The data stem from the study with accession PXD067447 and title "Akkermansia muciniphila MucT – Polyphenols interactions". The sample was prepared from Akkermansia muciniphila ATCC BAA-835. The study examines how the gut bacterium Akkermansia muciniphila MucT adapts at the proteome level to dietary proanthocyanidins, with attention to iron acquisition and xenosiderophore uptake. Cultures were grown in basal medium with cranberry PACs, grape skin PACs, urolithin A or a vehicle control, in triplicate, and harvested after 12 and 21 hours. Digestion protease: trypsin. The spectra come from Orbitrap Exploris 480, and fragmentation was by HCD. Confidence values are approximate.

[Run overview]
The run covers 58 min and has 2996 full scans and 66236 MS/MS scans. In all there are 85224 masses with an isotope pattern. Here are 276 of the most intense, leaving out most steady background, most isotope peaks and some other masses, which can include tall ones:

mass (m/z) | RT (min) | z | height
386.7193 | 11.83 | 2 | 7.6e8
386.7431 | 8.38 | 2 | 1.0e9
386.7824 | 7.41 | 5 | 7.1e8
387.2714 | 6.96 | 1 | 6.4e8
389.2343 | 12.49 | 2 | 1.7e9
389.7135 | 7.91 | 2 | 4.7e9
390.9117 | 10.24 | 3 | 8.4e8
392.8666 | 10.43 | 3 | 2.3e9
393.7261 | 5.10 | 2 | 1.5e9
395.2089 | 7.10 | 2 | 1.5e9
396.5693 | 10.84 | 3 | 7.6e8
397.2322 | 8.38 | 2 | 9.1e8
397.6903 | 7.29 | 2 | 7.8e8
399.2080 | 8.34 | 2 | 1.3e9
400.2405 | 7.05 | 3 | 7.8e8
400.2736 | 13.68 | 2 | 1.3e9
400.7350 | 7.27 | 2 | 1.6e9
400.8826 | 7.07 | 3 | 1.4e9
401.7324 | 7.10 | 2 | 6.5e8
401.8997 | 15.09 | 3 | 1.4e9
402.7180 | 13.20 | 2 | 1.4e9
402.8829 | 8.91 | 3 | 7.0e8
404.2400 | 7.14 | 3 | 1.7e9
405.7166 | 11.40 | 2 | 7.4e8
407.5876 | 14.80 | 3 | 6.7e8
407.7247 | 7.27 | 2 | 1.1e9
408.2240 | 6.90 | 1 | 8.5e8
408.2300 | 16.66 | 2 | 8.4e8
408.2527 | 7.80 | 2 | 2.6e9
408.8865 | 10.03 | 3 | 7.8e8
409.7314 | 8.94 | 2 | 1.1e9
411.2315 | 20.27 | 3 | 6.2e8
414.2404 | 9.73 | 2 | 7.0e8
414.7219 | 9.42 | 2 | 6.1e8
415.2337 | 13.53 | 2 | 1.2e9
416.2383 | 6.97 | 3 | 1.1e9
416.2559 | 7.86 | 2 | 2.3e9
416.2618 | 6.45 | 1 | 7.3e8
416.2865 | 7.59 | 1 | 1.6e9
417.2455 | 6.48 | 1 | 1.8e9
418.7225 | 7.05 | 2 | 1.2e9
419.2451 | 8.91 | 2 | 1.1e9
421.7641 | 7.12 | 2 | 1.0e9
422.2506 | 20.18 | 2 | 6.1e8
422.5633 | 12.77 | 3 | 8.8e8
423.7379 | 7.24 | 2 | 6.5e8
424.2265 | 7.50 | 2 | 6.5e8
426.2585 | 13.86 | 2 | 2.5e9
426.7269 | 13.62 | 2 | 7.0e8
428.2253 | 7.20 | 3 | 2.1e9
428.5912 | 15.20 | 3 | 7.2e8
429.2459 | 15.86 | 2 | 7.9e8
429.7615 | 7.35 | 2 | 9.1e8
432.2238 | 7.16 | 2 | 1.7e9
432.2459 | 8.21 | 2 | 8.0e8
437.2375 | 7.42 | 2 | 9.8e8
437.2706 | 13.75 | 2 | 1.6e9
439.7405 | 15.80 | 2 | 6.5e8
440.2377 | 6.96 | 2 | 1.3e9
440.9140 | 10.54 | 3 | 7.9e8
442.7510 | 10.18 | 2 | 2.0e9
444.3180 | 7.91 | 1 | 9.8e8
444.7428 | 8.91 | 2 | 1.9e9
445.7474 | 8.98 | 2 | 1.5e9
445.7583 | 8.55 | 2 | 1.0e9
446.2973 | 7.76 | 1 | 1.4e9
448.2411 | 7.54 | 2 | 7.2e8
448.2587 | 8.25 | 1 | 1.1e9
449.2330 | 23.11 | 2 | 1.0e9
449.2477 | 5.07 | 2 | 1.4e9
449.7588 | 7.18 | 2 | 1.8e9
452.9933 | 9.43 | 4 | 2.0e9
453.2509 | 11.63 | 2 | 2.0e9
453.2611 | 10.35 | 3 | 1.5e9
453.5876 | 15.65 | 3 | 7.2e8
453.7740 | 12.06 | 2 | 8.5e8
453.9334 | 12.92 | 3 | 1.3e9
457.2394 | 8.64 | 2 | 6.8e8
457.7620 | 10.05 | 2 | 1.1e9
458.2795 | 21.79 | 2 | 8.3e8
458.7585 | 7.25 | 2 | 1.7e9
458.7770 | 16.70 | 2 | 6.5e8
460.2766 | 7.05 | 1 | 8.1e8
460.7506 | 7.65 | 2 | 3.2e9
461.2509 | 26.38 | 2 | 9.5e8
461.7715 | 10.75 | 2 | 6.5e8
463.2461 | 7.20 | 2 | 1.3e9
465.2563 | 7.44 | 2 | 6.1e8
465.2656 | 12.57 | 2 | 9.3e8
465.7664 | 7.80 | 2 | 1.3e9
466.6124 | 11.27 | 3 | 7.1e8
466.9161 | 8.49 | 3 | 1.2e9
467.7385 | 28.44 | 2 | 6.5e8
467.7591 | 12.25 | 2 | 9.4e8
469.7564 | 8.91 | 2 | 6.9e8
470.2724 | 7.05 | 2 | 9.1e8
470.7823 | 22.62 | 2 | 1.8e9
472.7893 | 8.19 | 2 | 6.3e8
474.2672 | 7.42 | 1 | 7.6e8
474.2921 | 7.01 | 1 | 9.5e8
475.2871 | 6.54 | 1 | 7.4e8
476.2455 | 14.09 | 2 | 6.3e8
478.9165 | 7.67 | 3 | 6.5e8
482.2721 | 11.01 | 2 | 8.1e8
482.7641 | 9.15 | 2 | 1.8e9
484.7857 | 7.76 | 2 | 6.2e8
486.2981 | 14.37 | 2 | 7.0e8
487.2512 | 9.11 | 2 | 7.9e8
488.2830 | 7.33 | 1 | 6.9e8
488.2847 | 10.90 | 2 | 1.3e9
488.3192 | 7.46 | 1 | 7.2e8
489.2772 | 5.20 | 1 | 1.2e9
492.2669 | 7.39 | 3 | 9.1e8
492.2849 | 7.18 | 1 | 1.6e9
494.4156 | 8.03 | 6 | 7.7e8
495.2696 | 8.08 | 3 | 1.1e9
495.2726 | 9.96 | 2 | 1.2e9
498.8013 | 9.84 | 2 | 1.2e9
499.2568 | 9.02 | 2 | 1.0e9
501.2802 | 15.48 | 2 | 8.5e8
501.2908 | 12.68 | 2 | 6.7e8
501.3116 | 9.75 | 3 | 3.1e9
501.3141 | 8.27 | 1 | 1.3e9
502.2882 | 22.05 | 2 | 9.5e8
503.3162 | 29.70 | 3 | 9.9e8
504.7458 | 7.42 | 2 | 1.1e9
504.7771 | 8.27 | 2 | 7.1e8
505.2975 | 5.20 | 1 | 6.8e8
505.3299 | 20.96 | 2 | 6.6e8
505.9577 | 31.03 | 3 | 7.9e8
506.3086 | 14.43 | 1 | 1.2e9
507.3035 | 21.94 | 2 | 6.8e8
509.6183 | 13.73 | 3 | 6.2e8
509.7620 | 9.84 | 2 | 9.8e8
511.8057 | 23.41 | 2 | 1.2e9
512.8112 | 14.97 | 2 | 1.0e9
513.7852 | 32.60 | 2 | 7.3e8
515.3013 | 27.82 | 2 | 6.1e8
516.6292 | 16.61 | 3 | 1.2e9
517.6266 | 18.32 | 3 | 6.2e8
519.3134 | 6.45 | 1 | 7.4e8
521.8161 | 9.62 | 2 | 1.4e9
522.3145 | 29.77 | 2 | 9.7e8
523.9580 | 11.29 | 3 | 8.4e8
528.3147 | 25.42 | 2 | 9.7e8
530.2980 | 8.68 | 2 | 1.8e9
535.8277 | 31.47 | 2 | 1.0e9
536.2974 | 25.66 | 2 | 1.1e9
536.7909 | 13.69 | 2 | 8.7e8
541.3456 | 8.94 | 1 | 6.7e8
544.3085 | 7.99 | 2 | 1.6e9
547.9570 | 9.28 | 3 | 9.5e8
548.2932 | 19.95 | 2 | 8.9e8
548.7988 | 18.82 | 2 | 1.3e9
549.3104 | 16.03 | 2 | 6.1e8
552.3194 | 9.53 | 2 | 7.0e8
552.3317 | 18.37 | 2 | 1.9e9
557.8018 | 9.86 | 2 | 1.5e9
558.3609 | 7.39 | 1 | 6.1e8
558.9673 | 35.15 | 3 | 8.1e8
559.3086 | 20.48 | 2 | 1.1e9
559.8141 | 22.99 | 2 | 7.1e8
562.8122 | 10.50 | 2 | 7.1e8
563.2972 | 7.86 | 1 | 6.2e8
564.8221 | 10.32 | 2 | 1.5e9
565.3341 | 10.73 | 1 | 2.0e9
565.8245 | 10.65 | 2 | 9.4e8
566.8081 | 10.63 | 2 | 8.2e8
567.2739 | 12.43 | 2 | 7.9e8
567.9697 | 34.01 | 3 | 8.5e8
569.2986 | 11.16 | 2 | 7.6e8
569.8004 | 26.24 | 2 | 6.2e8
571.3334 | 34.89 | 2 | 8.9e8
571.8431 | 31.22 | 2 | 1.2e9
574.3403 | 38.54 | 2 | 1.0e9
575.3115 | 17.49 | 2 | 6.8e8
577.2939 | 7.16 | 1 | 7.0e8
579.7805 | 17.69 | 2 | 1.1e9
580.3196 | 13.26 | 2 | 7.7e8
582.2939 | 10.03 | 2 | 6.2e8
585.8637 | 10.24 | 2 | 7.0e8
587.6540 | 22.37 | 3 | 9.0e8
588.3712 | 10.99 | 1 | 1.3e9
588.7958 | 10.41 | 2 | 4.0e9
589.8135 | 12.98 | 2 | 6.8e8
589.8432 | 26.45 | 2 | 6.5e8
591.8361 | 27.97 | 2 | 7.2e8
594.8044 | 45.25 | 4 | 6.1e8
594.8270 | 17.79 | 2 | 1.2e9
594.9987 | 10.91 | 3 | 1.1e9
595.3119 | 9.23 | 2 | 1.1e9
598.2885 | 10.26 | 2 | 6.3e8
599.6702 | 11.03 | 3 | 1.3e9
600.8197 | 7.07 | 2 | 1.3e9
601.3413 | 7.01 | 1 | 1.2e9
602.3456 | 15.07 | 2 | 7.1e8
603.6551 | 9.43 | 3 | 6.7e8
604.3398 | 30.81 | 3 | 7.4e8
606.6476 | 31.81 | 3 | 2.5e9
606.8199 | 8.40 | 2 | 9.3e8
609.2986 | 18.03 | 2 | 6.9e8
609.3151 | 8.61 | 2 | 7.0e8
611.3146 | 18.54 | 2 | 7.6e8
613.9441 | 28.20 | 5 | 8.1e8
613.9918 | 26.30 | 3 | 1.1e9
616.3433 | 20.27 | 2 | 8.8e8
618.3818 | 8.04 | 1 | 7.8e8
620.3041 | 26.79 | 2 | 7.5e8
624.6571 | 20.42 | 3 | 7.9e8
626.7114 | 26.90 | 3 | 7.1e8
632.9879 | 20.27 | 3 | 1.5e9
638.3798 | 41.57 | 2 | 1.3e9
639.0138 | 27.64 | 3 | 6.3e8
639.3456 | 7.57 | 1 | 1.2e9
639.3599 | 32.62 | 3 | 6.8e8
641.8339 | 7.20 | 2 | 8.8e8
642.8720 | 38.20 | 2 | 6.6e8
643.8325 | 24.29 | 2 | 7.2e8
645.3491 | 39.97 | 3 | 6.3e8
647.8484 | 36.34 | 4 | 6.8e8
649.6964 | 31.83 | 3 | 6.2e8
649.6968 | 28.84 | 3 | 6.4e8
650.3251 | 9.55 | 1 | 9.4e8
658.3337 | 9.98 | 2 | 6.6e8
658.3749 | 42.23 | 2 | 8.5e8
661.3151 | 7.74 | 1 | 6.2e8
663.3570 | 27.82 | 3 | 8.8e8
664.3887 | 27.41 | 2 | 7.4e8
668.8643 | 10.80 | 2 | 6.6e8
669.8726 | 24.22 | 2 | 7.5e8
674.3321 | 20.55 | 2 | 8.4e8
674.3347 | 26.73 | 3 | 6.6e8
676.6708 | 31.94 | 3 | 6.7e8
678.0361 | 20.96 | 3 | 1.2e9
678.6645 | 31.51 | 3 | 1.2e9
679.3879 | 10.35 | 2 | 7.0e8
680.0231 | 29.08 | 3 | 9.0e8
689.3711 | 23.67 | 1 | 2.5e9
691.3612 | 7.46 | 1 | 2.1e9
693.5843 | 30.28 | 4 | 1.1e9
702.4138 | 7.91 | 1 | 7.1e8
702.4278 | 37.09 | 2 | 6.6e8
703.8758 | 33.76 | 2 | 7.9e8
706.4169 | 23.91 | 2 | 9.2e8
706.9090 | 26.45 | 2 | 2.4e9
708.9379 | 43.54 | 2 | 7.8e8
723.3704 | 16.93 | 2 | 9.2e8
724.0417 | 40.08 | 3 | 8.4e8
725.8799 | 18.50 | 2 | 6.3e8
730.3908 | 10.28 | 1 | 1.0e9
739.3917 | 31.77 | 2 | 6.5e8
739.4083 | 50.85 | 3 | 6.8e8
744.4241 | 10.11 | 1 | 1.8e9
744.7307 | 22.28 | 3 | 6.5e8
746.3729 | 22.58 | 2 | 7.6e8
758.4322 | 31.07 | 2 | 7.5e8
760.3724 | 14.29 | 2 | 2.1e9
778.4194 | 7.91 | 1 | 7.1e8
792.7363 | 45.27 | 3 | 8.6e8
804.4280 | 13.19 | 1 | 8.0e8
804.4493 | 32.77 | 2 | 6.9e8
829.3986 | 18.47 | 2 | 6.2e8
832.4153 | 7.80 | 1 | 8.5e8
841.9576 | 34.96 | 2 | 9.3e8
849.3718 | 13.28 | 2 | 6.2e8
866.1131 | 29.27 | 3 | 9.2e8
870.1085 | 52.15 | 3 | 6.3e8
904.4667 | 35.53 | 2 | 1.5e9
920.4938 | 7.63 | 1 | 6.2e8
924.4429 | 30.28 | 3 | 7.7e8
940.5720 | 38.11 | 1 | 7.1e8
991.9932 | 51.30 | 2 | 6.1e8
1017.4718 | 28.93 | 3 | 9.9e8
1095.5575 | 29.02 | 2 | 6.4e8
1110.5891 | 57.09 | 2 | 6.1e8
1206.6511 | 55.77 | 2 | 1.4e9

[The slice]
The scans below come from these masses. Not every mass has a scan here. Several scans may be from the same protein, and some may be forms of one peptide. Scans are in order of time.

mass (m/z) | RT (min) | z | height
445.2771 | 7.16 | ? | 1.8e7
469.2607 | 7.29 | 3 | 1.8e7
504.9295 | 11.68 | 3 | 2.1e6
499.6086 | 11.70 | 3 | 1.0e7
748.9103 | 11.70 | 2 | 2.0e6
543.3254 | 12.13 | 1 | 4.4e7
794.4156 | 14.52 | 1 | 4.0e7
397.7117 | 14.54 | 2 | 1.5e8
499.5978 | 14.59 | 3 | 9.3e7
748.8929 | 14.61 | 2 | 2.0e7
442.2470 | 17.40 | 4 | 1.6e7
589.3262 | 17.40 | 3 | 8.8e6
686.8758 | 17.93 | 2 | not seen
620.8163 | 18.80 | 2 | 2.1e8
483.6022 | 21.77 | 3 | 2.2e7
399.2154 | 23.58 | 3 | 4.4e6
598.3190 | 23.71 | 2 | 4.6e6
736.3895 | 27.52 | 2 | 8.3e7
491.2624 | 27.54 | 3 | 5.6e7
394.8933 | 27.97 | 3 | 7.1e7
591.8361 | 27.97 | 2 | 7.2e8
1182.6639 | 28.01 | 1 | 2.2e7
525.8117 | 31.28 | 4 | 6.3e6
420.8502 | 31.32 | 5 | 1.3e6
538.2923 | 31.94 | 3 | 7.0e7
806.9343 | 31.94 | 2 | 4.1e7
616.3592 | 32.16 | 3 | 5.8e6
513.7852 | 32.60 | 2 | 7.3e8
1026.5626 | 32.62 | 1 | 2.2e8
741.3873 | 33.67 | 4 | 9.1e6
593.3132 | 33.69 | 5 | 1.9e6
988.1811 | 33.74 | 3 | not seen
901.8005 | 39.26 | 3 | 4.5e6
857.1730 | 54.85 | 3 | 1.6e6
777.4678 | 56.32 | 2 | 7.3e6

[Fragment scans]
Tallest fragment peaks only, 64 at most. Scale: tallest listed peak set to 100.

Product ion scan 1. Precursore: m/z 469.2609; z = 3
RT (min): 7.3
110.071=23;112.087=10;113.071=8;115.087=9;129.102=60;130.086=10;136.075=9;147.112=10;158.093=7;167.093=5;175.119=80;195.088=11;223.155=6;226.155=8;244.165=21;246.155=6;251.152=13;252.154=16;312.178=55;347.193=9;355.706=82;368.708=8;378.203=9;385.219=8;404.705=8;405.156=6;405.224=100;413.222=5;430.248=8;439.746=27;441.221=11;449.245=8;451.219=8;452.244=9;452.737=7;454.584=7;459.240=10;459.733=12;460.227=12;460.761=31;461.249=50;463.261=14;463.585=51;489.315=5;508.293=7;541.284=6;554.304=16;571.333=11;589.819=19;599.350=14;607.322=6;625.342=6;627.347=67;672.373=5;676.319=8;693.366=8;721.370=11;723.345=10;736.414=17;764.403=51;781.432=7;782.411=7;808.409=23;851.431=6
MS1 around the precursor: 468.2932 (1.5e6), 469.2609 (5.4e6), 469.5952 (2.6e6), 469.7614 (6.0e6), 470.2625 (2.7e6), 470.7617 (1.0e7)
Top hit: ARYTGPRDKVSR - tentative
Source protein: Small ribosomal subunit protein uS4 (rpsD, B2UNG3), if the peptide is right
Peak labels:
175.12	y1
489.32	y4
508.29	y9 2+
589.82	y10 2+
459.24	b8 2+
158.09	y1-NH3
449.25	y8-NH3 2+
607.32	b11-H2O 2+
463.26	precursor-H2O 3+
463.59	precursor-NH3 3+
112.09	Imm-R-NH3
136.08	Imm-Y

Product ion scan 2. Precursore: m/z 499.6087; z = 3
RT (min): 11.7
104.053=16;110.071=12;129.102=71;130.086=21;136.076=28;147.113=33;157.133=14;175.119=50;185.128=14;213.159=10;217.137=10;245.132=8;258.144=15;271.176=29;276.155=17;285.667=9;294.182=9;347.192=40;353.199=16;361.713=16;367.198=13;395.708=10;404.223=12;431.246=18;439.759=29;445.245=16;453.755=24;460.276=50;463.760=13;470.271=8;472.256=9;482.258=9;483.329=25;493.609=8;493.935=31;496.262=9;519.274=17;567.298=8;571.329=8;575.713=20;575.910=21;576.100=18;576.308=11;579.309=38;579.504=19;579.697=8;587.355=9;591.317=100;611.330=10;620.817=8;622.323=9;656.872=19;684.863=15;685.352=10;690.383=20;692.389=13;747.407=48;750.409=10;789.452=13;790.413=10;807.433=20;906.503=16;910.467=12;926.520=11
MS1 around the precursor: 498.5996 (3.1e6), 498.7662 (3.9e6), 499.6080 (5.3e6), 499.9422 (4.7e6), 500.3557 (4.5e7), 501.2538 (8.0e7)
Top hit: KKKSDYGVMLAEK - confident
Source protein: Small ribosomal subunit protein uS4 (rpsD, B2UNG3)
Peak labels:
147.11	y1
276.16	y2
347.19	y3
460.28	y4
591.32	y5
690.38	y6
747.41	y7
910.47	y8
620.82	y11 2+
684.86	y12 2+
129.10	b2 2+
587.36	b5
294.18	b5 2+
750.41	b6
807.43	b7
404.22	b7 2+
906.50	b8
453.76	b8 2+
519.27	b9 2+
611.33	b11 2+
130.09	y1-NH3
258.14	y2-H2O
285.67	b5-NH3 2+
367.20	b6-NH3 2+
790.41	b7-NH3
395.71	b7-NH3 2+
445.25	b8-NH3 2+
567.30	b10-NH3 2+
493.61	precursor-H2O 3+
493.94	precursor-NH3 3+
157.13	LA-CO internal
185.13	LA internal
217.14	ML-CO internal
245.13	ML internal
104.05	Imm-M
136.08	Imm-Y

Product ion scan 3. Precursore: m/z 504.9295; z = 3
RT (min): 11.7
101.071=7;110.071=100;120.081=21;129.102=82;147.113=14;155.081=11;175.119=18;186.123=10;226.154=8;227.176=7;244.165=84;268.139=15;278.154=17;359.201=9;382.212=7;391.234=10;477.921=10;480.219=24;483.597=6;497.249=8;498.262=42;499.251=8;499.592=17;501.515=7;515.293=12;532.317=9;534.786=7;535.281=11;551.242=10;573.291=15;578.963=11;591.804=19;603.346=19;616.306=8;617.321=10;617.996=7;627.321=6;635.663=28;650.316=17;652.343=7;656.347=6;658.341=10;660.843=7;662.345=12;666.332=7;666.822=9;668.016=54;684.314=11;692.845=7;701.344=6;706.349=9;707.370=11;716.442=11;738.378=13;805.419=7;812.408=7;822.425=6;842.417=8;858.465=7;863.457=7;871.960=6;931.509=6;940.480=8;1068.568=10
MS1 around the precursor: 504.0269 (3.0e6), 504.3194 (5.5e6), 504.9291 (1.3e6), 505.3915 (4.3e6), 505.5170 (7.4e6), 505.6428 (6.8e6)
Top hit: KSDYGVM[Oxidation]LAEKQK - fairly confident
Source protein: Small ribosomal subunit protein uS4 (rpsD, B2UNG3)
Peak labels:
147.11	y1
532.32	y4
603.35	y5
716.44	y6
863.46	y7
591.80	y10 2+
692.85	y12 2+
551.24	b5
650.32	b6
129.10	y1-H2O
660.84	y12-CH4SO 2+
483.60	precursor-CH4SO 3+
499.25	precursor-NH3 3+
101.07	Imm-Q

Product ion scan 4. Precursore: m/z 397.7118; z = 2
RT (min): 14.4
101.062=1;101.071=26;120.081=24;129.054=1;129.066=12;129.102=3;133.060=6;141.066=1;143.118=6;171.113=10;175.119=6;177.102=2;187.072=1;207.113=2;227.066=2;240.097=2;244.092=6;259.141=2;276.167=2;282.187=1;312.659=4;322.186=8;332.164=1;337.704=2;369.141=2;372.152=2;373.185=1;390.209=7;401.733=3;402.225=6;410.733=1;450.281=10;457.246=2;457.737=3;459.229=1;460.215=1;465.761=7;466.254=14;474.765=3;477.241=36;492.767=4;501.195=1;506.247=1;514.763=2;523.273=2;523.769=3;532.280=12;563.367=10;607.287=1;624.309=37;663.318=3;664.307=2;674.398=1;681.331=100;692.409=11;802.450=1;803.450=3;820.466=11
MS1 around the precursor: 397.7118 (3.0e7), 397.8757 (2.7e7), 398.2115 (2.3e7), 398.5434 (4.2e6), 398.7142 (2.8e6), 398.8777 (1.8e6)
Top hit: LGFSNTR - confident
Source protein: Small ribosomal subunit protein uS4 (rpsD, B2UNG3)
Peak labels:
175.12	y1
276.17	y2
390.21	y3
477.24	y4
624.31	y5
312.66	y5 2+
681.33	y6
171.11	b2
259.14	y2-NH3
373.19	y3-NH3
459.23	y4-H2O
460.22	y4-NH3
607.29	y5-NH3
663.32	y6-H2O
664.31	y6-NH3
332.16	y6-H2O 2+
143.12	a2
120.08	Imm-F
Apparently also in the isolation window: GADQQEIKFR/3 at m/z 397.88, with b2 129.07, b3 244.09, y2 322.19, b4 372.15, y3 450.28, y4 563.37, y5 692.41, y6 820.47

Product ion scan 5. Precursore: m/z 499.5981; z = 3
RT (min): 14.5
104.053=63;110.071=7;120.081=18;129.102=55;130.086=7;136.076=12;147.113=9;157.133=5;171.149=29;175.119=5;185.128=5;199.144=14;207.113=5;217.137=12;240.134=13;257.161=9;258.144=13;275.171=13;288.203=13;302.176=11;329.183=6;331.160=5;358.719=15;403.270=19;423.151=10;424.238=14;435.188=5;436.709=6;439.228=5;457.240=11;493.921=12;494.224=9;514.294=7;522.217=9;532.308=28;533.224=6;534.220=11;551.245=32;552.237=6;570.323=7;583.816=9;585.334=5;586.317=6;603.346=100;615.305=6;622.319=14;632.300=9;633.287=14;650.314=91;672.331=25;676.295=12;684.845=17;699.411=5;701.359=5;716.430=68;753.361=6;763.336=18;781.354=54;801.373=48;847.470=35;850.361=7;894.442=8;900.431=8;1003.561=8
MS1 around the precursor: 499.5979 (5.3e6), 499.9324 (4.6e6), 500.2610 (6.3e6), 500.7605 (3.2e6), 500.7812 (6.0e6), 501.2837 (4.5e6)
Against scan 3, the neutral mass is about 15.99 Da lighter. Recurring here: that scan's b5, b6, y1, y4, y5 and y6. Moved by the same mass, divided by the ion's charge: scan 3's y7 to 847.47, y10 2+ to 583.82, y12 2+ to 684.85.
Top hit: KSDYGVMLAEKQK - confident
Source protein: Small ribosomal subunit protein uS4 (rpsD, B2UNG3)
Peak labels:
147.11	y1
275.17	y2
403.27	y3
532.31	y4
603.35	y5
302.18	y5 2+
716.43	y6
358.72	y6 2+
847.47	y7
424.24	y7 2+
1003.56	y9
583.82	y10 2+
684.85	y12 2+
331.16	b3
494.22	b4
551.25	b5
650.31	b6
781.35	b7
894.44	b8
129.10	y1-H2O
130.09	y1-NH3
257.16	y2-H2O
258.14	y2-NH3
514.29	y4-H2O
585.33	y5-H2O
586.32	y5-NH3
534.22	b5-NH3
632.30	b6-H2O
633.29	b6-NH3
622.32	a6
753.36	a7
493.92	precursor-NH3 3+
157.13	LA-CO internal
185.13	LA internal
329.18	AEK internal
423.15	SDYG internal
435.19	DYGV internal
457.24	AEKQ internal
104.05	Imm-M
136.08	Imm-Y

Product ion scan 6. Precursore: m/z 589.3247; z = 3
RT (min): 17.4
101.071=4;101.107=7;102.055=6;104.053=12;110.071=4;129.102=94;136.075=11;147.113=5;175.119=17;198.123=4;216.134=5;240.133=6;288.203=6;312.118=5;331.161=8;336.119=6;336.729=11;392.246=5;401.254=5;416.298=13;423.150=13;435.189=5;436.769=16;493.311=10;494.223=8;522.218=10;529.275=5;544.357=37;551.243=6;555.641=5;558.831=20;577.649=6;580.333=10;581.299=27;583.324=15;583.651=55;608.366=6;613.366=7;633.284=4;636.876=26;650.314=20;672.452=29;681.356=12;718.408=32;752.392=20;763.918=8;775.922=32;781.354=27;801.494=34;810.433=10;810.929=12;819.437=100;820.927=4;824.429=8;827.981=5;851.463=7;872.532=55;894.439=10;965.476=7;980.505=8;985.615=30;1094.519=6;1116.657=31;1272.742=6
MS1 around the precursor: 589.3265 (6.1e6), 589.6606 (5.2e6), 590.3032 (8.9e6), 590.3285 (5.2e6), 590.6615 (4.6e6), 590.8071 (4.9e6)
Compared with scan 5, this peptide measures about 269.18 Da heavier. Recurring here: scan 5's b3, b4, b5, b6, b7 and b8. Shifted by that mass: scan 5's y1 to 416.30 (y3 here), y2 to 544.36 (y4 here), y3 to 672.45 (y5 here), y4 to 801.49 (y6 here), y5 to 872.53 (y7 here).
Top hit: KSDYGVMLAEKQKLR - confident
Source protein: Small ribosomal subunit protein uS4 (rpsD, B2UNG3)
Peak labels:
175.12	y1
288.20	y2
416.30	y3
544.36	y4
672.45	y5
336.73	y5 2+
801.49	y6
401.25	y6 2+
872.53	y7
436.77	y7 2+
985.62	y8
493.31	y8 2+
1116.66	y9
558.83	y9 2+
608.37	y10 2+
1272.74	y11
636.88	y11 2+
718.41	y12 2+
775.92	y13 2+
819.44	y14 2+
216.13	b2
331.16	b3
494.22	b4
551.24	b5
650.31	b6
781.35	b7
894.44	b8
965.48	b9
1094.52	b10
392.25	y6-H2O 2+
810.43	y14-H2O 2+
810.93	y14-NH3 2+
198.12	b2-H2O
633.28	b6-NH3
101.11	a1
583.32	precursor-H2O 3+
583.65	precursor-NH3 3+
336.12	DYG internal
423.15	SDYG internal
435.19	DYGV internal
101.07	Imm-Q
102.06	Imm-E
104.05	Imm-M
136.08	Imm-Y
Apparently also in the isolation window: QAEVAGNYLSK/2 at m/z 590.30, with y1 147.11, y6 681.36, y7 752.39, y8 851.46, y9 980.51

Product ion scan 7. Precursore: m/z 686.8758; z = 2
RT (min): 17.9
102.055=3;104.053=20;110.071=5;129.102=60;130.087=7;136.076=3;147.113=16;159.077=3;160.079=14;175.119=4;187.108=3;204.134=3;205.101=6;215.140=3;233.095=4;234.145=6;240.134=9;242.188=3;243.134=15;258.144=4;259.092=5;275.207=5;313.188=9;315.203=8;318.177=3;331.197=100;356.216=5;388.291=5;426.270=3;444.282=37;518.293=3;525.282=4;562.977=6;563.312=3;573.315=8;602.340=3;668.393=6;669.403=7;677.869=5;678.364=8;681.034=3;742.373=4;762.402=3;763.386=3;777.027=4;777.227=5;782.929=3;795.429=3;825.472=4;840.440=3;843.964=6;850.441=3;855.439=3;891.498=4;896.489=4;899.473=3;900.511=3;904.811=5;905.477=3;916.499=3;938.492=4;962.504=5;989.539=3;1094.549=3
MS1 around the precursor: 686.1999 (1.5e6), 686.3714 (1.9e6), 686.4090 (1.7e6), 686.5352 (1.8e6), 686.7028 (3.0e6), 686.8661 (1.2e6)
Top hit: [Gln->pyro-Glu]-QLVSHGHITVNGK - fairly confident
Source protein: Small ribosomal subunit protein uS4 (rpsD, B2UNG3)
Peak labels:
147.11	y1
204.13	y2
318.18	y3
518.29	y5
825.47	y8
962.50	y9
525.28	y10 2+
742.37	b7
855.44	b8
129.10	y1-H2O
130.09	y1-NH3
187.11	y2-NH3
938.49	b9-H2O
677.87	precursor-H2O 2+
678.36	precursor-NH3 2+
110.07	Imm-H

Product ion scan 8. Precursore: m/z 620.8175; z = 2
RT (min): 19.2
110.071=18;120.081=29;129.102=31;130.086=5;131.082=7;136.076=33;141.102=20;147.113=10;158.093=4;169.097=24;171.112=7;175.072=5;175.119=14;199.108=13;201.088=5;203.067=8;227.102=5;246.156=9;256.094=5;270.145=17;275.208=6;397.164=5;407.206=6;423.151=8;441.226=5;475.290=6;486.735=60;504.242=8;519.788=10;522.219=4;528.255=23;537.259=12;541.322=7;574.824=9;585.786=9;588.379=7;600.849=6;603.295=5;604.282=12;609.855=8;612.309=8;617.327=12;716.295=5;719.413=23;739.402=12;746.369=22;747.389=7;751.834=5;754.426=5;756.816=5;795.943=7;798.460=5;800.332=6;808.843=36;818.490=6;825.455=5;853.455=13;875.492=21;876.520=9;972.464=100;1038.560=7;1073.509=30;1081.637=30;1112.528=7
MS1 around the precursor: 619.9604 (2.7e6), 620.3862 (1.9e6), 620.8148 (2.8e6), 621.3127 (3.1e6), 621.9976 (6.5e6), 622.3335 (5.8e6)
Top hit: no peptide assigned
A peptide near this m/z would explain some peaks: APTPEEIEEAR/2 at m/z 621.30, with b2 169.10, y1 175.12, y2 246.16, b3 270.15, y4 504.24, y5 617.33, y6 746.37, y8 972.46, y9 1073.51

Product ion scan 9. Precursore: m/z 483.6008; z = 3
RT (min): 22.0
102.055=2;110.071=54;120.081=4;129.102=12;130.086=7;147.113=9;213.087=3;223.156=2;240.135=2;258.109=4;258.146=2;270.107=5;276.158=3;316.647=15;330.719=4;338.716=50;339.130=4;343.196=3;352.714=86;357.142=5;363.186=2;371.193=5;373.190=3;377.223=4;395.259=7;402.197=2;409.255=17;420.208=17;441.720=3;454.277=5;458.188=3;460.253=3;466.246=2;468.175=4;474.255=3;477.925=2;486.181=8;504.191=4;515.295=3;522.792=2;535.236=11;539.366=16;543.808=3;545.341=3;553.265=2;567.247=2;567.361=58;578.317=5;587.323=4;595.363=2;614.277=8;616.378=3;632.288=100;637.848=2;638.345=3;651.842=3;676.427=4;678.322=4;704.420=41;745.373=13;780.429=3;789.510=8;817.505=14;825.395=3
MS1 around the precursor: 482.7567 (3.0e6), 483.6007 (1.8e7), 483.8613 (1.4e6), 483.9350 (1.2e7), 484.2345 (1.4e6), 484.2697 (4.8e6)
Top hit: PRLSIHLPDGSEK - confident
Source protein: FHA domain containing protein (Amuc_0726, B2UQ28)
Peak labels:
147.11	y1
276.16	y2
363.19	y3
420.21	y4
535.24	y5
632.29	y6
316.65	y6 2+
745.37	y7
373.19	y7 2+
441.72	y8 2+
454.28	b4
567.36	b5
704.42	b6
352.71	b6 2+
817.51	b7
409.26	b7 2+
515.30	b9 2+
543.81	b10 2+
587.32	b11 2+
651.84	b12 2+
129.10	y1-H2O
130.09	y1-NH3
258.15	y2-H2O
402.20	y4-H2O
614.28	y6-H2O
578.32	b11-H2O 2+
539.37	a5
676.43	a6
789.51	a7
477.93	precursor-NH3 3+
213.09	PD internal
270.11	PDG internal
357.14	PDGS internal
486.18	PDGSE internal
102.06	Imm-E
110.07	Imm-H

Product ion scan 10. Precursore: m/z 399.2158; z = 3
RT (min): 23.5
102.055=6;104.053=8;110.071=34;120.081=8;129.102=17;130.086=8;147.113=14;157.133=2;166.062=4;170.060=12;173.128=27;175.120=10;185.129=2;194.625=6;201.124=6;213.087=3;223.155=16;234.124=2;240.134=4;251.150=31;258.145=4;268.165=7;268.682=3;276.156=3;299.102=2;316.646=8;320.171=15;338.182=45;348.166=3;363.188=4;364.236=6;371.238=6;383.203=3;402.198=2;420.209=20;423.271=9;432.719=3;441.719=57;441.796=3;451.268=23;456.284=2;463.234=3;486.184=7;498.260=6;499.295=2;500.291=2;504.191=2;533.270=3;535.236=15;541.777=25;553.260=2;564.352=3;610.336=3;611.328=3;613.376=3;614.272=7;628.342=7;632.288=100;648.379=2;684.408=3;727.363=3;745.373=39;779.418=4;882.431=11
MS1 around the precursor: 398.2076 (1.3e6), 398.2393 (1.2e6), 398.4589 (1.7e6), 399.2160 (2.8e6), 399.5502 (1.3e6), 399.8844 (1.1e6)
Relative to scan 9, the neutral mass is about 253.15 Da lighter. The peaks in common include that scan's y2, y3, y4, y5, y6, y6 2+, y7 and y8 2+. Shifted by that mass: scan 9's b4 to 201.12 (b2 here), b6 to 451.27 (b4 here), b7 to 564.35 (b5 here).
Top hit: LSIHLPDGSEK - confident
Source protein: FHA domain containing protein (Amuc_0726, B2UQ28)
Peak labels:
147.11	y1
276.16	y2
363.19	y3
420.21	y4
535.24	y5
632.29	y6
316.65	y6 2+
745.37	y7
882.43	y8
441.72	y8 2+
498.26	y9 2+
541.78	y10 2+
201.12	b2
451.27	b4
564.35	b5
129.10	y1-H2O
130.09	y1-NH3
258.15	y2-H2O
402.20	y4-H2O
727.36	y7-H2O
432.72	y8-H2O 2+
533.27	y10-NH3 2+
173.13	a2
423.27	a4
213.09	PD internal
223.16	IH-CO internal
251.15	IH internal
320.17	SIH-H2O internal
338.18	SIH internal
364.24	IHL internal
486.18	PDGSE internal
102.06	Imm-E
110.07	Imm-H

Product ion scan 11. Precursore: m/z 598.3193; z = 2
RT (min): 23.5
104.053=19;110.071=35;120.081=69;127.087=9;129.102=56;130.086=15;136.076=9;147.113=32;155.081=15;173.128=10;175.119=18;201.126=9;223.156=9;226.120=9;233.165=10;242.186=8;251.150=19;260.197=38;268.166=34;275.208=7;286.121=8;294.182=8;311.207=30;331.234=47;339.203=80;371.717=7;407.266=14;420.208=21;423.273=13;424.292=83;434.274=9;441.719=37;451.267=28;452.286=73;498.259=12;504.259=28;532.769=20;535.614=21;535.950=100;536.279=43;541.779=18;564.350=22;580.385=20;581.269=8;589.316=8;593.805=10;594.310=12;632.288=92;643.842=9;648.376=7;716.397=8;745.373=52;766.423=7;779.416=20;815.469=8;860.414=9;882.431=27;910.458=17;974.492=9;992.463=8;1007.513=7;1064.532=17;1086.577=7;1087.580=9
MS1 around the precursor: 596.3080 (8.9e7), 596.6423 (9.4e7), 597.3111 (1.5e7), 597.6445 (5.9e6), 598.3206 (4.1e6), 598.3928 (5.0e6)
The same neutral mass as scan 10, at another charge and at about the same time. Shared peaks include that scan's y1, y4, y6, y7, y8, y8 2+, y9 2+ and y10 2+.
Top hit: LSIHLPDGSEK - confident
Source protein: FHA domain containing protein (Amuc_0726, B2UQ28)
Peak labels:
147.11	y1
420.21	y4
632.29	y6
745.37	y7
882.43	y8
441.72	y8 2+
498.26	y9 2+
541.78	y10 2+
201.13	b2
451.27	b4
564.35	b5
129.10	y1-H2O
130.09	y1-NH3
1064.53	y10-H2O
532.77	y10-H2O 2+
173.13	a2
423.27	a4
589.32	precursor-H2O 2+
110.07	Imm-H
Apparently also in the isolation window: MGPMMEMIKK/2 at m/z 598.29, with y2 275.21, b3 286.12, y5 648.38, y6 779.42, y7 910.46, y8 1007.51

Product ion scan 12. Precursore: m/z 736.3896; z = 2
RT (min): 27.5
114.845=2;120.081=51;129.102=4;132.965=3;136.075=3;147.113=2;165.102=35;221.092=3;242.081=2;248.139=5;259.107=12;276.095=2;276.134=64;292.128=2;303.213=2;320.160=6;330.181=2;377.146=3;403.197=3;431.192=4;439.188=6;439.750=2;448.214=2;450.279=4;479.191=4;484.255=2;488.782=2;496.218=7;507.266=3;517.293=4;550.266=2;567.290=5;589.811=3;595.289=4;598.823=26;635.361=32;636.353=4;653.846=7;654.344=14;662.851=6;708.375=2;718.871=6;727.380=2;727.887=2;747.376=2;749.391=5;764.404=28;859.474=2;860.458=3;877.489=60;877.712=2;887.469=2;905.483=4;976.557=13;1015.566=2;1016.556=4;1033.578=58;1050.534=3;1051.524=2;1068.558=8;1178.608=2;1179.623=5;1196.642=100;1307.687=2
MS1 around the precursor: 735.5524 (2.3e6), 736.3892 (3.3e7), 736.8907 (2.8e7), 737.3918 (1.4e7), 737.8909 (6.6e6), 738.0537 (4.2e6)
Top hit: FQYGVLEGQFRK - confident
Source protein: Small ribosomal subunit protein uS4 (rpsD, B2UNG3)
Peak labels:
147.11	y1
303.21	y2
450.28	y3
635.36	y5
764.40	y6
877.49	y7
976.56	y8
488.78	y8 2+
1033.58	y9
517.29	y9 2+
1196.64	y10
598.82	y10 2+
662.85	y11 2+
276.13	b2
496.22	b4
595.29	b5
708.38	b6
129.10	y1-H2O
747.38	y6-NH3
859.47	y7-H2O
860.46	y7-NH3
1015.57	y9-H2O
1016.56	y9-NH3
1179.62	y10-NH3
653.85	y11-H2O 2+
654.34	y11-NH3 2+
259.11	b2-NH3
479.19	b4-NH3
248.14	a2
567.29	a5
727.38	precursor-H2O 2+
221.09	YG internal
292.13	QY internal
320.16	YGV internal
120.08	Imm-F
136.08	Imm-Y
727.89	precursor-H2O 2+ M+1

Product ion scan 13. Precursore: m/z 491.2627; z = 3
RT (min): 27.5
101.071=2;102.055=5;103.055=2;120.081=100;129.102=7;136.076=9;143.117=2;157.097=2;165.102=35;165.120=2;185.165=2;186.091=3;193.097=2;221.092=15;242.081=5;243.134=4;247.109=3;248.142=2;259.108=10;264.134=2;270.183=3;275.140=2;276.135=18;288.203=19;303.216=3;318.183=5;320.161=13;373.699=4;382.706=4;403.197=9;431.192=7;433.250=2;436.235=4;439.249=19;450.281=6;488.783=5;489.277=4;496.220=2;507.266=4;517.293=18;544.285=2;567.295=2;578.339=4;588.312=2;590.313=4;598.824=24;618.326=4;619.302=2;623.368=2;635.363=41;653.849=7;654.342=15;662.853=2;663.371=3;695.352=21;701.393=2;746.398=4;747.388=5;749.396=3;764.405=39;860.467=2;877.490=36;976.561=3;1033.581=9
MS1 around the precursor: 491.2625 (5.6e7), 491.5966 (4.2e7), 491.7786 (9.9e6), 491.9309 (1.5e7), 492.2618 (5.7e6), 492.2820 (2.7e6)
Same neutral mass as scan 12, in a different charge state and at about the same time. Shared peaks include scan 12's y6, y7, y8, y8 2+, y9, y9 2+, y10 2+ and y11 2+.
Top hit: FQYGVLEGQFRK - confident
Source protein: Small ribosomal subunit protein uS4 (rpsD, B2UNG3)
Peak labels:
303.22	y2
450.28	y3
578.34	y4
635.36	y5
318.18	y5 2+
764.41	y6
382.71	y6 2+
877.49	y7
439.25	y7 2+
976.56	y8
488.78	y8 2+
1033.58	y9
517.29	y9 2+
598.82	y10 2+
662.85	y11 2+
276.14	b2
496.22	b4
129.10	y1-H2O
746.40	y6-H2O
373.70	y6-H2O 2+
860.47	y7-NH3
590.31	y10-NH3 2+
653.85	y11-H2O 2+
259.11	b2-NH3
248.14	a2
157.10	GV internal
193.10	YG-CO internal
221.09	YG internal
243.13	LE internal
270.18	GVL internal
320.16	YGV internal
101.07	Imm-Q
102.06	Imm-E
120.08	Imm-F
136.08	Imm-Y

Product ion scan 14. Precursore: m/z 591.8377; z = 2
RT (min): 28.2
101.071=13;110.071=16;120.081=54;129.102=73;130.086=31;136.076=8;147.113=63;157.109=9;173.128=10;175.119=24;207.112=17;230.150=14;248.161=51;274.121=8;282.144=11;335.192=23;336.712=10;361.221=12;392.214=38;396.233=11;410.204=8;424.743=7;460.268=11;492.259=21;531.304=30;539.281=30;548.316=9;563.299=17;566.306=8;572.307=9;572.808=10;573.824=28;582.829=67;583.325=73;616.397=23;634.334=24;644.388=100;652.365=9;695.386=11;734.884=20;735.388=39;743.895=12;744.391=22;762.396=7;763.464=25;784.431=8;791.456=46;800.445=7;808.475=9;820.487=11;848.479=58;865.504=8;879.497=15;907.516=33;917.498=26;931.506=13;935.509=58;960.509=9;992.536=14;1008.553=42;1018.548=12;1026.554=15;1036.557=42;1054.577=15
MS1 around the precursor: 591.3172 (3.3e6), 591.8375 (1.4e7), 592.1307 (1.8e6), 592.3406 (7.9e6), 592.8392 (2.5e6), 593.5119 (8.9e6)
Top hit: RFGVALFGSTK - confident
Source protein: Small ribosomal subunit protein uS4 (rpsD, B2UNG3)
Peak labels:
147.11	y1
248.16	y2
335.19	y3
392.21	y4
539.28	y5
652.37	y6
879.50	y9
1026.55	y10
460.27	b4
531.30	b5
644.39	b6
791.46	b7
396.23	b7 2+
848.48	b8
424.74	b8 2+
935.51	b9
1036.56	b10
129.10	y1-H2O
130.09	y1-NH3
230.15	y2-H2O
1008.55	y10-H2O
917.50	b9-H2O
1018.55	b10-H2O
616.40	a6
763.46	a7
820.49	a8
907.52	a9
582.83	precursor-H2O 2+
583.33	precursor-NH3 2+
120.08	Imm-F
Apparently also in the isolation window: EGGLAVIHRNNPIDIQAAMVSR/4 at m/z 591.07, with y1 175.12, y3 361.22, y4 492.26, y5 563.30, y6 634.33, y7 762.40

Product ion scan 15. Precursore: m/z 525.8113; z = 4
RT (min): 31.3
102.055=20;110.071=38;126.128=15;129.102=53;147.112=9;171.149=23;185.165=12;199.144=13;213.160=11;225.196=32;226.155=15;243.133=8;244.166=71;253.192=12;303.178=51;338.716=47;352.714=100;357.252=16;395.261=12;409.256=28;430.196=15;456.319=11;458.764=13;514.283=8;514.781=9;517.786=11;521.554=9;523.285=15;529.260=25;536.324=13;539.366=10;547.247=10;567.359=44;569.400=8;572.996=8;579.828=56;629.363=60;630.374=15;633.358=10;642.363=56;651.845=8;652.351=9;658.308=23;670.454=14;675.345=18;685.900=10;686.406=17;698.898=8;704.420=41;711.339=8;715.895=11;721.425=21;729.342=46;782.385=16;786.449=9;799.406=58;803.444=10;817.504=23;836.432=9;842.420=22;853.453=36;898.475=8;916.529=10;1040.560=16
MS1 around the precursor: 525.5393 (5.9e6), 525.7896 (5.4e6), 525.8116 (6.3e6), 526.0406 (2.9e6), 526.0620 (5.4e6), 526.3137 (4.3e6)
Relative to scan 9, the neutral mass is about 651.44 Da heavier. The peaks in common include scan 9's b5, b6, b6 2+, b7, b7 2+, b12 2+ and y1. Moved by the same mass, divided by the ion's charge: scan 9's y6 2+ to 642.36 (y12 2+ here), y7 2+ to 698.90 (y13 2+ here).
Top hit: PRLSIHLPDGSEKTIVLPK - confident
Source protein: FHA domain containing protein (Amuc_0726, B2UQ28)
Peak labels:
147.11	y1
244.17	y2
357.25	y3
456.32	y4
569.40	y5
670.45	y6
536.32	y10 2+
642.36	y12 2+
698.90	y13 2+
567.36	b5
704.42	b6
352.71	b6 2+
817.50	b7
409.26	b7 2+
651.85	b12 2+
715.90	b13 2+
129.10	y1-H2O
226.16	y2-H2O
633.36	y12-H2O 2+
686.41	b6-H2O
539.37	a5
521.55	precursor-NH3 4+
102.06	Imm-E
110.07	Imm-H
652.35	b12 2+ M+1
Apparently also in the isolation window: KGDEVEAIVLEIKKEDQR/4 at m/z 525.54, with y2 303.18, b4 430.20, b5 529.26, y4 547.25, b6 658.31, y5 675.35, b7 729.34

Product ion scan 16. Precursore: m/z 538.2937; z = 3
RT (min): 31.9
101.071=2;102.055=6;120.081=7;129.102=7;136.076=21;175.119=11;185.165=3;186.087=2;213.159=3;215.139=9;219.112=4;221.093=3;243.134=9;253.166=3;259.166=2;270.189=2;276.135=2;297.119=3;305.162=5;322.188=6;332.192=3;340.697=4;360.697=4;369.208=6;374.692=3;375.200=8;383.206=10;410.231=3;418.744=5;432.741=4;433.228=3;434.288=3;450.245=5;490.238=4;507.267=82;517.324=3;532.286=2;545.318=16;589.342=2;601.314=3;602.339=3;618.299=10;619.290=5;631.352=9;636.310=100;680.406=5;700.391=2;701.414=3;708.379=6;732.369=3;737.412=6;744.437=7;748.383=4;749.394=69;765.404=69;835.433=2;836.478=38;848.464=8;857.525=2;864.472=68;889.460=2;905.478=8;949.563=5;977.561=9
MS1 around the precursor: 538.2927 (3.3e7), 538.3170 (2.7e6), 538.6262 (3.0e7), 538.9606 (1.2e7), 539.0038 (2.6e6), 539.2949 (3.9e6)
Top hit: LRFQYGVLEGQFR - confident
Source protein: Small ribosomal subunit protein uS4 (rpsD, B2UNG3)
Peak labels:
175.12	y1
322.19	y2
450.25	y3
507.27	y4
636.31	y5
749.39	y6
375.20	y6 2+
848.46	y7
905.48	y8
270.19	b2
545.32	b4
708.38	b5
765.40	b6
383.21	b6 2+
864.47	b7
432.74	b7 2+
977.56	b8
305.16	y2-NH3
490.24	y4-NH3
618.30	y5-H2O
732.37	y6-NH3
253.17	b2-NH3
748.38	b6-NH3
374.69	b6-NH3 2+
517.32	a4
737.41	a6
836.48	a7
949.56	a8
532.29	precursor-H2O 3+
185.17	VL-CO internal
186.09	GQ internal
213.16	VL internal
215.14	LE-CO internal
221.09	YG internal
243.13	LE internal
276.14	FQ internal
101.07	Imm-Q
102.06	Imm-E
120.08	Imm-F
136.08	Imm-Y

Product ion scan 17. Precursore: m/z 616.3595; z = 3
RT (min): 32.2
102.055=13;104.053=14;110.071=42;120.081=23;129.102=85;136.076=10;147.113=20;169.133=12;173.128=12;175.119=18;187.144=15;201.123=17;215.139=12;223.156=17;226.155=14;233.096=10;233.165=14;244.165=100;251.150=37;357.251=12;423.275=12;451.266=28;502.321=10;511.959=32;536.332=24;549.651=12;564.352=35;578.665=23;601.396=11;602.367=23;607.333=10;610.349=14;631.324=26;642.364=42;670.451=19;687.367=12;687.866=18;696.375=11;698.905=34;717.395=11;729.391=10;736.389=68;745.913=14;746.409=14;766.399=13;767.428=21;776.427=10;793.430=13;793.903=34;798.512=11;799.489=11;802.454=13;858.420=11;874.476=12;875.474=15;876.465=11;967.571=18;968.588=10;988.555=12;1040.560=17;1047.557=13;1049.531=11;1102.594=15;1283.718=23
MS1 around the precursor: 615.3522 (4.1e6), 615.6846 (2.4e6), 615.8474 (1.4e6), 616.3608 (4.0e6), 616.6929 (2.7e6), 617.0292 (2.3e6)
Relative to scan 15, the neutral mass is about 253.16 Da lighter. Shared peaks include scan 15's y1, y2, y3, y6, y12 2+ and y13 2+. Shifted by that mass: scan 15's b6 to 451.27 (b4 here), b7 to 564.35 (b5 here).
Top hit: LSIHLPDGSEKTIVLPK - confident
Source protein: FHA domain containing protein (Amuc_0726, B2UQ28)
Peak labels:
147.11	y1
244.17	y2
357.25	y3
670.45	y6
1283.72	y12
642.36	y12 2+
698.91	y13 2+
767.43	y14 2+
511.96	y14 3+
549.65	y15 3+
578.67	y16 3+
201.12	b2
451.27	b4
564.35	b5
776.43	b7
1049.53	b10
696.38	b13 2+
745.91	b14 2+
802.45	b15 2+
129.10	y1-H2O
226.16	y2-H2O
631.32	b12-NH3 2+
687.37	b13-H2O 2+
687.87	b13-NH3 2+
173.13	a2
610.35	precursor-H2O 3+
187.14	TI-CO internal
215.14	TI internal
223.16	IH-CO internal
251.15	IH internal
102.06	Imm-E
110.07	Imm-H
746.41	b14 2+ M+1

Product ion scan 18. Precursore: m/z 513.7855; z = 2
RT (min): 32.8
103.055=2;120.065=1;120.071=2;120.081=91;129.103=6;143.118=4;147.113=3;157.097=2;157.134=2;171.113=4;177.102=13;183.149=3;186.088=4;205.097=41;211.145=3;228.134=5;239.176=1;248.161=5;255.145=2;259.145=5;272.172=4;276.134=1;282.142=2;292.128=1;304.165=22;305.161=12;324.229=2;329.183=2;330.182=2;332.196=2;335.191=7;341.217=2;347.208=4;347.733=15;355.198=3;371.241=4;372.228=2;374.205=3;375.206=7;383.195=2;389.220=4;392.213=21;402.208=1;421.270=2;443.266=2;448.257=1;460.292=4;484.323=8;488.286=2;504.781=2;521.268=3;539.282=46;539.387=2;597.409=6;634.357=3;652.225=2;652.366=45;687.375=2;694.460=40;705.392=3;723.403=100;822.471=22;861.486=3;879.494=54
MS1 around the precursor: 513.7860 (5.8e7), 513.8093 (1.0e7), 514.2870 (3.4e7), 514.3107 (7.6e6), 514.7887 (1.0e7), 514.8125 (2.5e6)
Against scan 14, this peptide measures about 156.10 Da lighter. Recurring here: that scan's y1, y2, y3, y4, y5, y6 and y9. Moved by the same mass: that scan's b4 to 304.17 (b3 here), b5 to 375.21 (b4 here), b6 to 488.29 (b5 here).
Top hit: FGVALFGSTK - confident
Source protein: Small ribosomal subunit protein uS4 (rpsD, B2UNG3)
Peak labels:
147.11	y1
248.16	y2
335.19	y3
392.21	y4
539.28	y5
652.37	y6
723.40	y7
822.47	y8
879.49	y9
205.10	b2
304.17	b3
375.21	b4
488.29	b5
129.10	y1-H2O
374.21	y4-H2O
521.27	y5-H2O
634.36	y6-H2O
705.39	y7-H2O
861.49	y9-H2O
177.10	a2
347.21	a4
460.29	a5
504.78	precursor-H2O 2+
143.12	VA-CO internal
157.10	GV internal
171.11	VA internal
228.13	GVA internal
292.13	FGS internal
332.20	ALF internal
341.22	GVAL internal
389.22	ALFG internal
120.08	Imm-F
Apparently also in the isolation window: AGGFPLIVPR/2 at m/z 513.81, with b3 186.09, y2 272.17, y3 371.24, y4 484.32, y5 597.41, y6 694.46

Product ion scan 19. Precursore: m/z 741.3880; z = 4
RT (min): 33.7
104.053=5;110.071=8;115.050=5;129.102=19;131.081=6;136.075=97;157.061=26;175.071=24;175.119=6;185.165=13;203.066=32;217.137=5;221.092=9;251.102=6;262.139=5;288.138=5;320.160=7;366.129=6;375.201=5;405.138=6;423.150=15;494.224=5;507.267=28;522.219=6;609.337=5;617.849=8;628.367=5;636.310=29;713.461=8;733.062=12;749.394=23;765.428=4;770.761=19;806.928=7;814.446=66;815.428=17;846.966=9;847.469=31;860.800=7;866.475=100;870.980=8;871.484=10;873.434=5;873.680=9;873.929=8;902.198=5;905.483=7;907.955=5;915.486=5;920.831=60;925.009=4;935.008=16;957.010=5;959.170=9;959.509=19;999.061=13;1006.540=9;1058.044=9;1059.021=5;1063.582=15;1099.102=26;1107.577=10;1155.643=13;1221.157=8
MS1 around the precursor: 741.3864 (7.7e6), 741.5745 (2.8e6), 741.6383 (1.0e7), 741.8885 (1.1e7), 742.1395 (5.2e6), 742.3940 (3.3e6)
Against scan 16, this peptide measures about 1349.66 Da heavier. Shared peaks include scan 16's y1, y4, y5, y6, y6 2+ and y8. Moved by the same mass, divided by the ion's charge: scan 16's b6 2+ to 1058.04 (b18 2+ here), b7 2+ to 1107.58 (b19 2+ here).
Top hit: SDYGVMLAEKQKLRFQYGVLEGQFR - confident
Source protein: Small ribosomal subunit protein uS4 (rpsD, B2UNG3)
Peak labels:
175.12	y1
507.27	y4
636.31	y5
749.39	y6
375.20	y6 2+
905.48	y8
806.93	y13 2+
870.98	y14 2+
935.01	y15 2+
999.06	y16 2+
1063.58	y17 2+
1099.10	y18 2+
733.06	y18 3+
1155.64	y19 2+
770.76	y19 3+
1221.16	y20 2+
814.45	y20 3+
847.47	y21 3+
866.48	y22 3+
920.83	y23 3+
959.17	y24 3+
203.07	b2
366.13	b3
423.15	b4
522.22	b5
1058.04	b18 2+
1107.58	b19 2+
405.14	b4-H2O
175.07	a2
494.22	a5
221.09	YG internal
288.14	GVM internal
320.16	YGV internal
104.05	Imm-M
136.08	Imm-Y
871.48	y14 2+ M+1
959.51	y24 3+ M+1

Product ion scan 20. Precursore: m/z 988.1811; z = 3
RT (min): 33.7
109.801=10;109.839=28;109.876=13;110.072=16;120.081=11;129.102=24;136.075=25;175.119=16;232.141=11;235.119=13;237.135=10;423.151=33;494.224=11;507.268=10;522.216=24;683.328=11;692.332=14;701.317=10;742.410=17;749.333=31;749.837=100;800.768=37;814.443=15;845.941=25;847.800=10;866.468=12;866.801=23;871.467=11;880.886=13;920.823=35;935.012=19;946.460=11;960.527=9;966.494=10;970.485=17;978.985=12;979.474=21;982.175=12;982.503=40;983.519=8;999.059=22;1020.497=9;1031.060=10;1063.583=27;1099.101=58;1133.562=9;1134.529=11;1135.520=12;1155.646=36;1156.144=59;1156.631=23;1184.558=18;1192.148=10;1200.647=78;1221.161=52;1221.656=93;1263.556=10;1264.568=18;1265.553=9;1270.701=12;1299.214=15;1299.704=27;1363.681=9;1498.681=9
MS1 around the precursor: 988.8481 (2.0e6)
The same neutral mass as scan 19, at another charge and at about the same time. Shared peaks include scan 19's y15 2+, y16 2+, y17 2+, y18 2+, y19 2+, y20 2+, y22 3+ and y23 3+.
Top hit: SDYGVMLAEKQKLRFQYGVLEGQFR - fairly confident
Source protein: Small ribosomal subunit protein uS4 (rpsD, B2UNG3)
Peak labels:
175.12	y1
507.27	y4
935.01	y15 2+
999.06	y16 2+
1063.58	y17 2+
1099.10	y18 2+
1155.65	y19 2+
1221.16	y20 2+
1270.70	y21 2+
1299.21	y22 2+
866.47	y22 3+
920.82	y23 3+
423.15	b4
522.22	b5
494.22	a5
982.18	precursor-H2O 3+
982.50	precursor-NH3 3+
120.08	Imm-F
136.08	Imm-Y
866.80	y22 3+ M+1
1156.14	y19 2+ M+1
1221.66	y20 2+ M+1
1299.70	y22 2+ M+1

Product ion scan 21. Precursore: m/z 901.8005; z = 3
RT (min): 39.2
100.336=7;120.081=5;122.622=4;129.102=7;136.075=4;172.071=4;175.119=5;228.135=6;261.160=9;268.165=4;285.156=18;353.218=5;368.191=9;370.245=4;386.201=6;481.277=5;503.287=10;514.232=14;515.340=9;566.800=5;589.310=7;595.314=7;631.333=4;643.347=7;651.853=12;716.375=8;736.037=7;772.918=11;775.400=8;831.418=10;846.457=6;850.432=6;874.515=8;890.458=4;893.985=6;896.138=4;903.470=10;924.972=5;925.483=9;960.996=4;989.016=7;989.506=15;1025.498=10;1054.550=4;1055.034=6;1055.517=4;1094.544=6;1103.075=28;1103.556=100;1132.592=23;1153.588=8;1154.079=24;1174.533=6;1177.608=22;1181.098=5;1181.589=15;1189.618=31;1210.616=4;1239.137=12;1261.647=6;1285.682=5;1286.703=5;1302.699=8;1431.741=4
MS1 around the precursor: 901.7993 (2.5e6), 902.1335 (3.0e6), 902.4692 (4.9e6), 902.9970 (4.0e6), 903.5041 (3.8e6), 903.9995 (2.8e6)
Top hit: INGLTPMGAATLYDGDEIALGDARLR - fairly confident
Source protein: FHA domain containing protein (Amuc_0726, B2UQ28)
Peak labels:
175.12	y1
515.34	y4
1285.68	y12
643.35	y12 2+
924.97	y17 2+
989.02	y19 2+
1153.59	y22 2+
228.14	b2
285.16	b3
1094.54	y21-NH3 2+
481.28	b5-H2O
896.14	precursor-NH3 3+
136.08	Imm-Y

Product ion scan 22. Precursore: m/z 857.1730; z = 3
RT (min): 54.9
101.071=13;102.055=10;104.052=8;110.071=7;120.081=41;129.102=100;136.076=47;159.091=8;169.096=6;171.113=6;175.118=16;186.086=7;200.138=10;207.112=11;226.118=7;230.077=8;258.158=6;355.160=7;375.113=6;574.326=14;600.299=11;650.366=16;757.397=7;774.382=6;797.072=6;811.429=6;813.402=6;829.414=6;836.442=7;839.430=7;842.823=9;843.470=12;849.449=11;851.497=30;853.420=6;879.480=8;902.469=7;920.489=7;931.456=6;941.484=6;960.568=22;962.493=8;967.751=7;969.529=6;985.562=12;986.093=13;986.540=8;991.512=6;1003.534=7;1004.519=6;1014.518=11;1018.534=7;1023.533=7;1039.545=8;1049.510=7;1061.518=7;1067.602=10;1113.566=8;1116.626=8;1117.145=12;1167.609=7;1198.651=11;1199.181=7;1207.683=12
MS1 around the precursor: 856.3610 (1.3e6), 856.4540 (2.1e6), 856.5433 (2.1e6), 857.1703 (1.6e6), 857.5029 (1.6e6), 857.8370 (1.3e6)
Top hit: RGITGDILLQLLELRLDNVVYR - tentative
Source protein: Small ribosomal subunit protein uS4 (rpsD, B2UNG3), if the peptide is right
Peak labels:
175.12	y1
650.37	y5
574.33	y9 2+
600.30	b6
1067.60	b10
960.57	b17 2+
1198.65	y21-NH3 2+
851.50	precursor-NH3 3+
101.07	Imm-Q
102.06	Imm-E
136.08	Imm-Y

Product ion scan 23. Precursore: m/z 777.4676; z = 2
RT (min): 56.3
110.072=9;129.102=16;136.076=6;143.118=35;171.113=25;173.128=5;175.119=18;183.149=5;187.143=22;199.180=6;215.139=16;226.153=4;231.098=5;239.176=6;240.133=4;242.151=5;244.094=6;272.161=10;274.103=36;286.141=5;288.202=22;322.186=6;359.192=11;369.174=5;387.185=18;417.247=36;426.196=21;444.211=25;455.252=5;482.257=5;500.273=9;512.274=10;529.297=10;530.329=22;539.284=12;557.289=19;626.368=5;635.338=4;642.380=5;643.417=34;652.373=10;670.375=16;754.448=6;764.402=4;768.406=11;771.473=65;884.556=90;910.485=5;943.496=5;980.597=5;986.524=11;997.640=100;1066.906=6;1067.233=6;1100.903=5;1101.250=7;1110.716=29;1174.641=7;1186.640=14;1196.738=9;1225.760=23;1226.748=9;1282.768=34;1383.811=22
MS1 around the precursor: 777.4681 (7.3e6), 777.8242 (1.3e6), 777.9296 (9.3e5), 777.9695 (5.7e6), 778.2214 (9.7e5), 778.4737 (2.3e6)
Top hit: GITGDILLQLLELR - confident
Source protein: Small ribosomal subunit protein uS4 (rpsD, B2UNG3)
Peak labels:
175.12	y1
288.20	y2
417.25	y3
530.33	y4
643.42	y5
771.47	y6
884.56	y7
997.64	y8
1110.72	y9
1225.76	y10
1282.77	y11
1383.81	y12
171.11	b2
272.16	b3
444.21	b5
557.29	b6
670.38	b7
754.45	y6-NH3
980.60	y8-NH3
426.20	b5-H2O
539.28	b6-H2O
652.37	b7-H2O
143.12	a2
529.30	a6
642.38	a7
187.14	IT-CO internal
215.14	IT internal
242.15	LQ internal
274.10	TGD internal
286.14	GDI internal
387.19	ITGD internal

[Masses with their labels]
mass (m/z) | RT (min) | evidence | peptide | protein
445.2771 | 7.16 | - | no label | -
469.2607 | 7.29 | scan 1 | ARYTGPRDKVSR (uncertain) | rpsD, if the peptide is right
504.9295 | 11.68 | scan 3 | KSDYGVM[Oxidation]LAEKQK | rpsD
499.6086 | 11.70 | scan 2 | KKKSDYGVMLAEK | rpsD
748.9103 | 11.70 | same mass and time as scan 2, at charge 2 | KKKSDYGVMLAEK | rpsD
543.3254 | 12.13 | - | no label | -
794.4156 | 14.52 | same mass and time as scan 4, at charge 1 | LGFSNTR | rpsD
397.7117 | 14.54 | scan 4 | LGFSNTR | rpsD
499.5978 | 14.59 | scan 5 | KSDYGVMLAEKQK | rpsD
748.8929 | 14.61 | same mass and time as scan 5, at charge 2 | KSDYGVMLAEKQK | rpsD
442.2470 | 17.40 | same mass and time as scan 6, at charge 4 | KSDYGVMLAEKQKLR | rpsD
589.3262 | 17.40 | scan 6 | KSDYGVMLAEKQKLR | rpsD
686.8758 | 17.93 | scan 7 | [Gln->pyro-Glu]-QLVSHGHITVNGK | rpsD
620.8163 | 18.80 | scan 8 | no label | -
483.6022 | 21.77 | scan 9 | PRLSIHLPDGSEK | FHA domain containing protein (B2UQ28)
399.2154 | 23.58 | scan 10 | LSIHLPDGSEK | FHA domain containing protein (B2UQ28)
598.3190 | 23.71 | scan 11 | LSIHLPDGSEK | FHA domain containing protein (B2UQ28)
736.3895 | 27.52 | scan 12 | FQYGVLEGQFRK | rpsD
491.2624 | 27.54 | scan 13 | FQYGVLEGQFRK | rpsD
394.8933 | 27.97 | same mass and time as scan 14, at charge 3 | RFGVALFGSTK | rpsD
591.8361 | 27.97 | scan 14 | RFGVALFGSTK | rpsD
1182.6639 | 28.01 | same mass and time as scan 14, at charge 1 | RFGVALFGSTK | rpsD
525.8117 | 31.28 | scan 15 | PRLSIHLPDGSEKTIVLPK | FHA domain containing protein (B2UQ28)
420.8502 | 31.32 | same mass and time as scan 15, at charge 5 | PRLSIHLPDGSEKTIVLPK | FHA domain containing protein (B2UQ28)
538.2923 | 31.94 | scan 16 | LRFQYGVLEGQFR | rpsD
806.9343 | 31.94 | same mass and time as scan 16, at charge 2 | LRFQYGVLEGQFR | rpsD
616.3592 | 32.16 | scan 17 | LSIHLPDGSEKTIVLPK | FHA domain containing protein (B2UQ28)
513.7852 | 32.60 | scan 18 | FGVALFGSTK | rpsD
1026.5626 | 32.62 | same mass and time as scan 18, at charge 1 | FGVALFGSTK | rpsD
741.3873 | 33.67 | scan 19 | SDYGVMLAEKQKLRFQYGVLEGQFR | rpsD
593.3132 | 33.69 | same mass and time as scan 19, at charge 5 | SDYGVMLAEKQKLRFQYGVLEGQFR | rpsD
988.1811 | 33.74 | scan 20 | SDYGVMLAEKQKLRFQYGVLEGQFR | rpsD
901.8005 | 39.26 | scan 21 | INGLTPMGAATLYDGDEIALGDARLR | FHA domain containing protein (B2UQ28)
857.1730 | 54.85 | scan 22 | RGITGDILLQLLELRLDNVVYR (uncertain) | rpsD, if the peptide is right
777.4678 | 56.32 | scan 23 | GITGDILLQLLELR | rpsD

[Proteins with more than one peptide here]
- Scans 2, 3, 4, 5, 6, 7, 12, 13, 14, 16, 18, 19, 20 and 23: 11 peptides of Small ribosomal subunit protein uS4 (rpsD, B2UNG3). These scans cover residues 14-24, 43-71, 81-94, 102-108 and 113-125 of its 203 residues. Scans 1 and 22 may belong here too.
- Scans 9, 10, 11, 15, 17 and 21: 5 peptides of FHA domain containing protein (Amuc_0726, B2UQ28). These scans cover residues 2-20 and 70-95 of its 198 residues.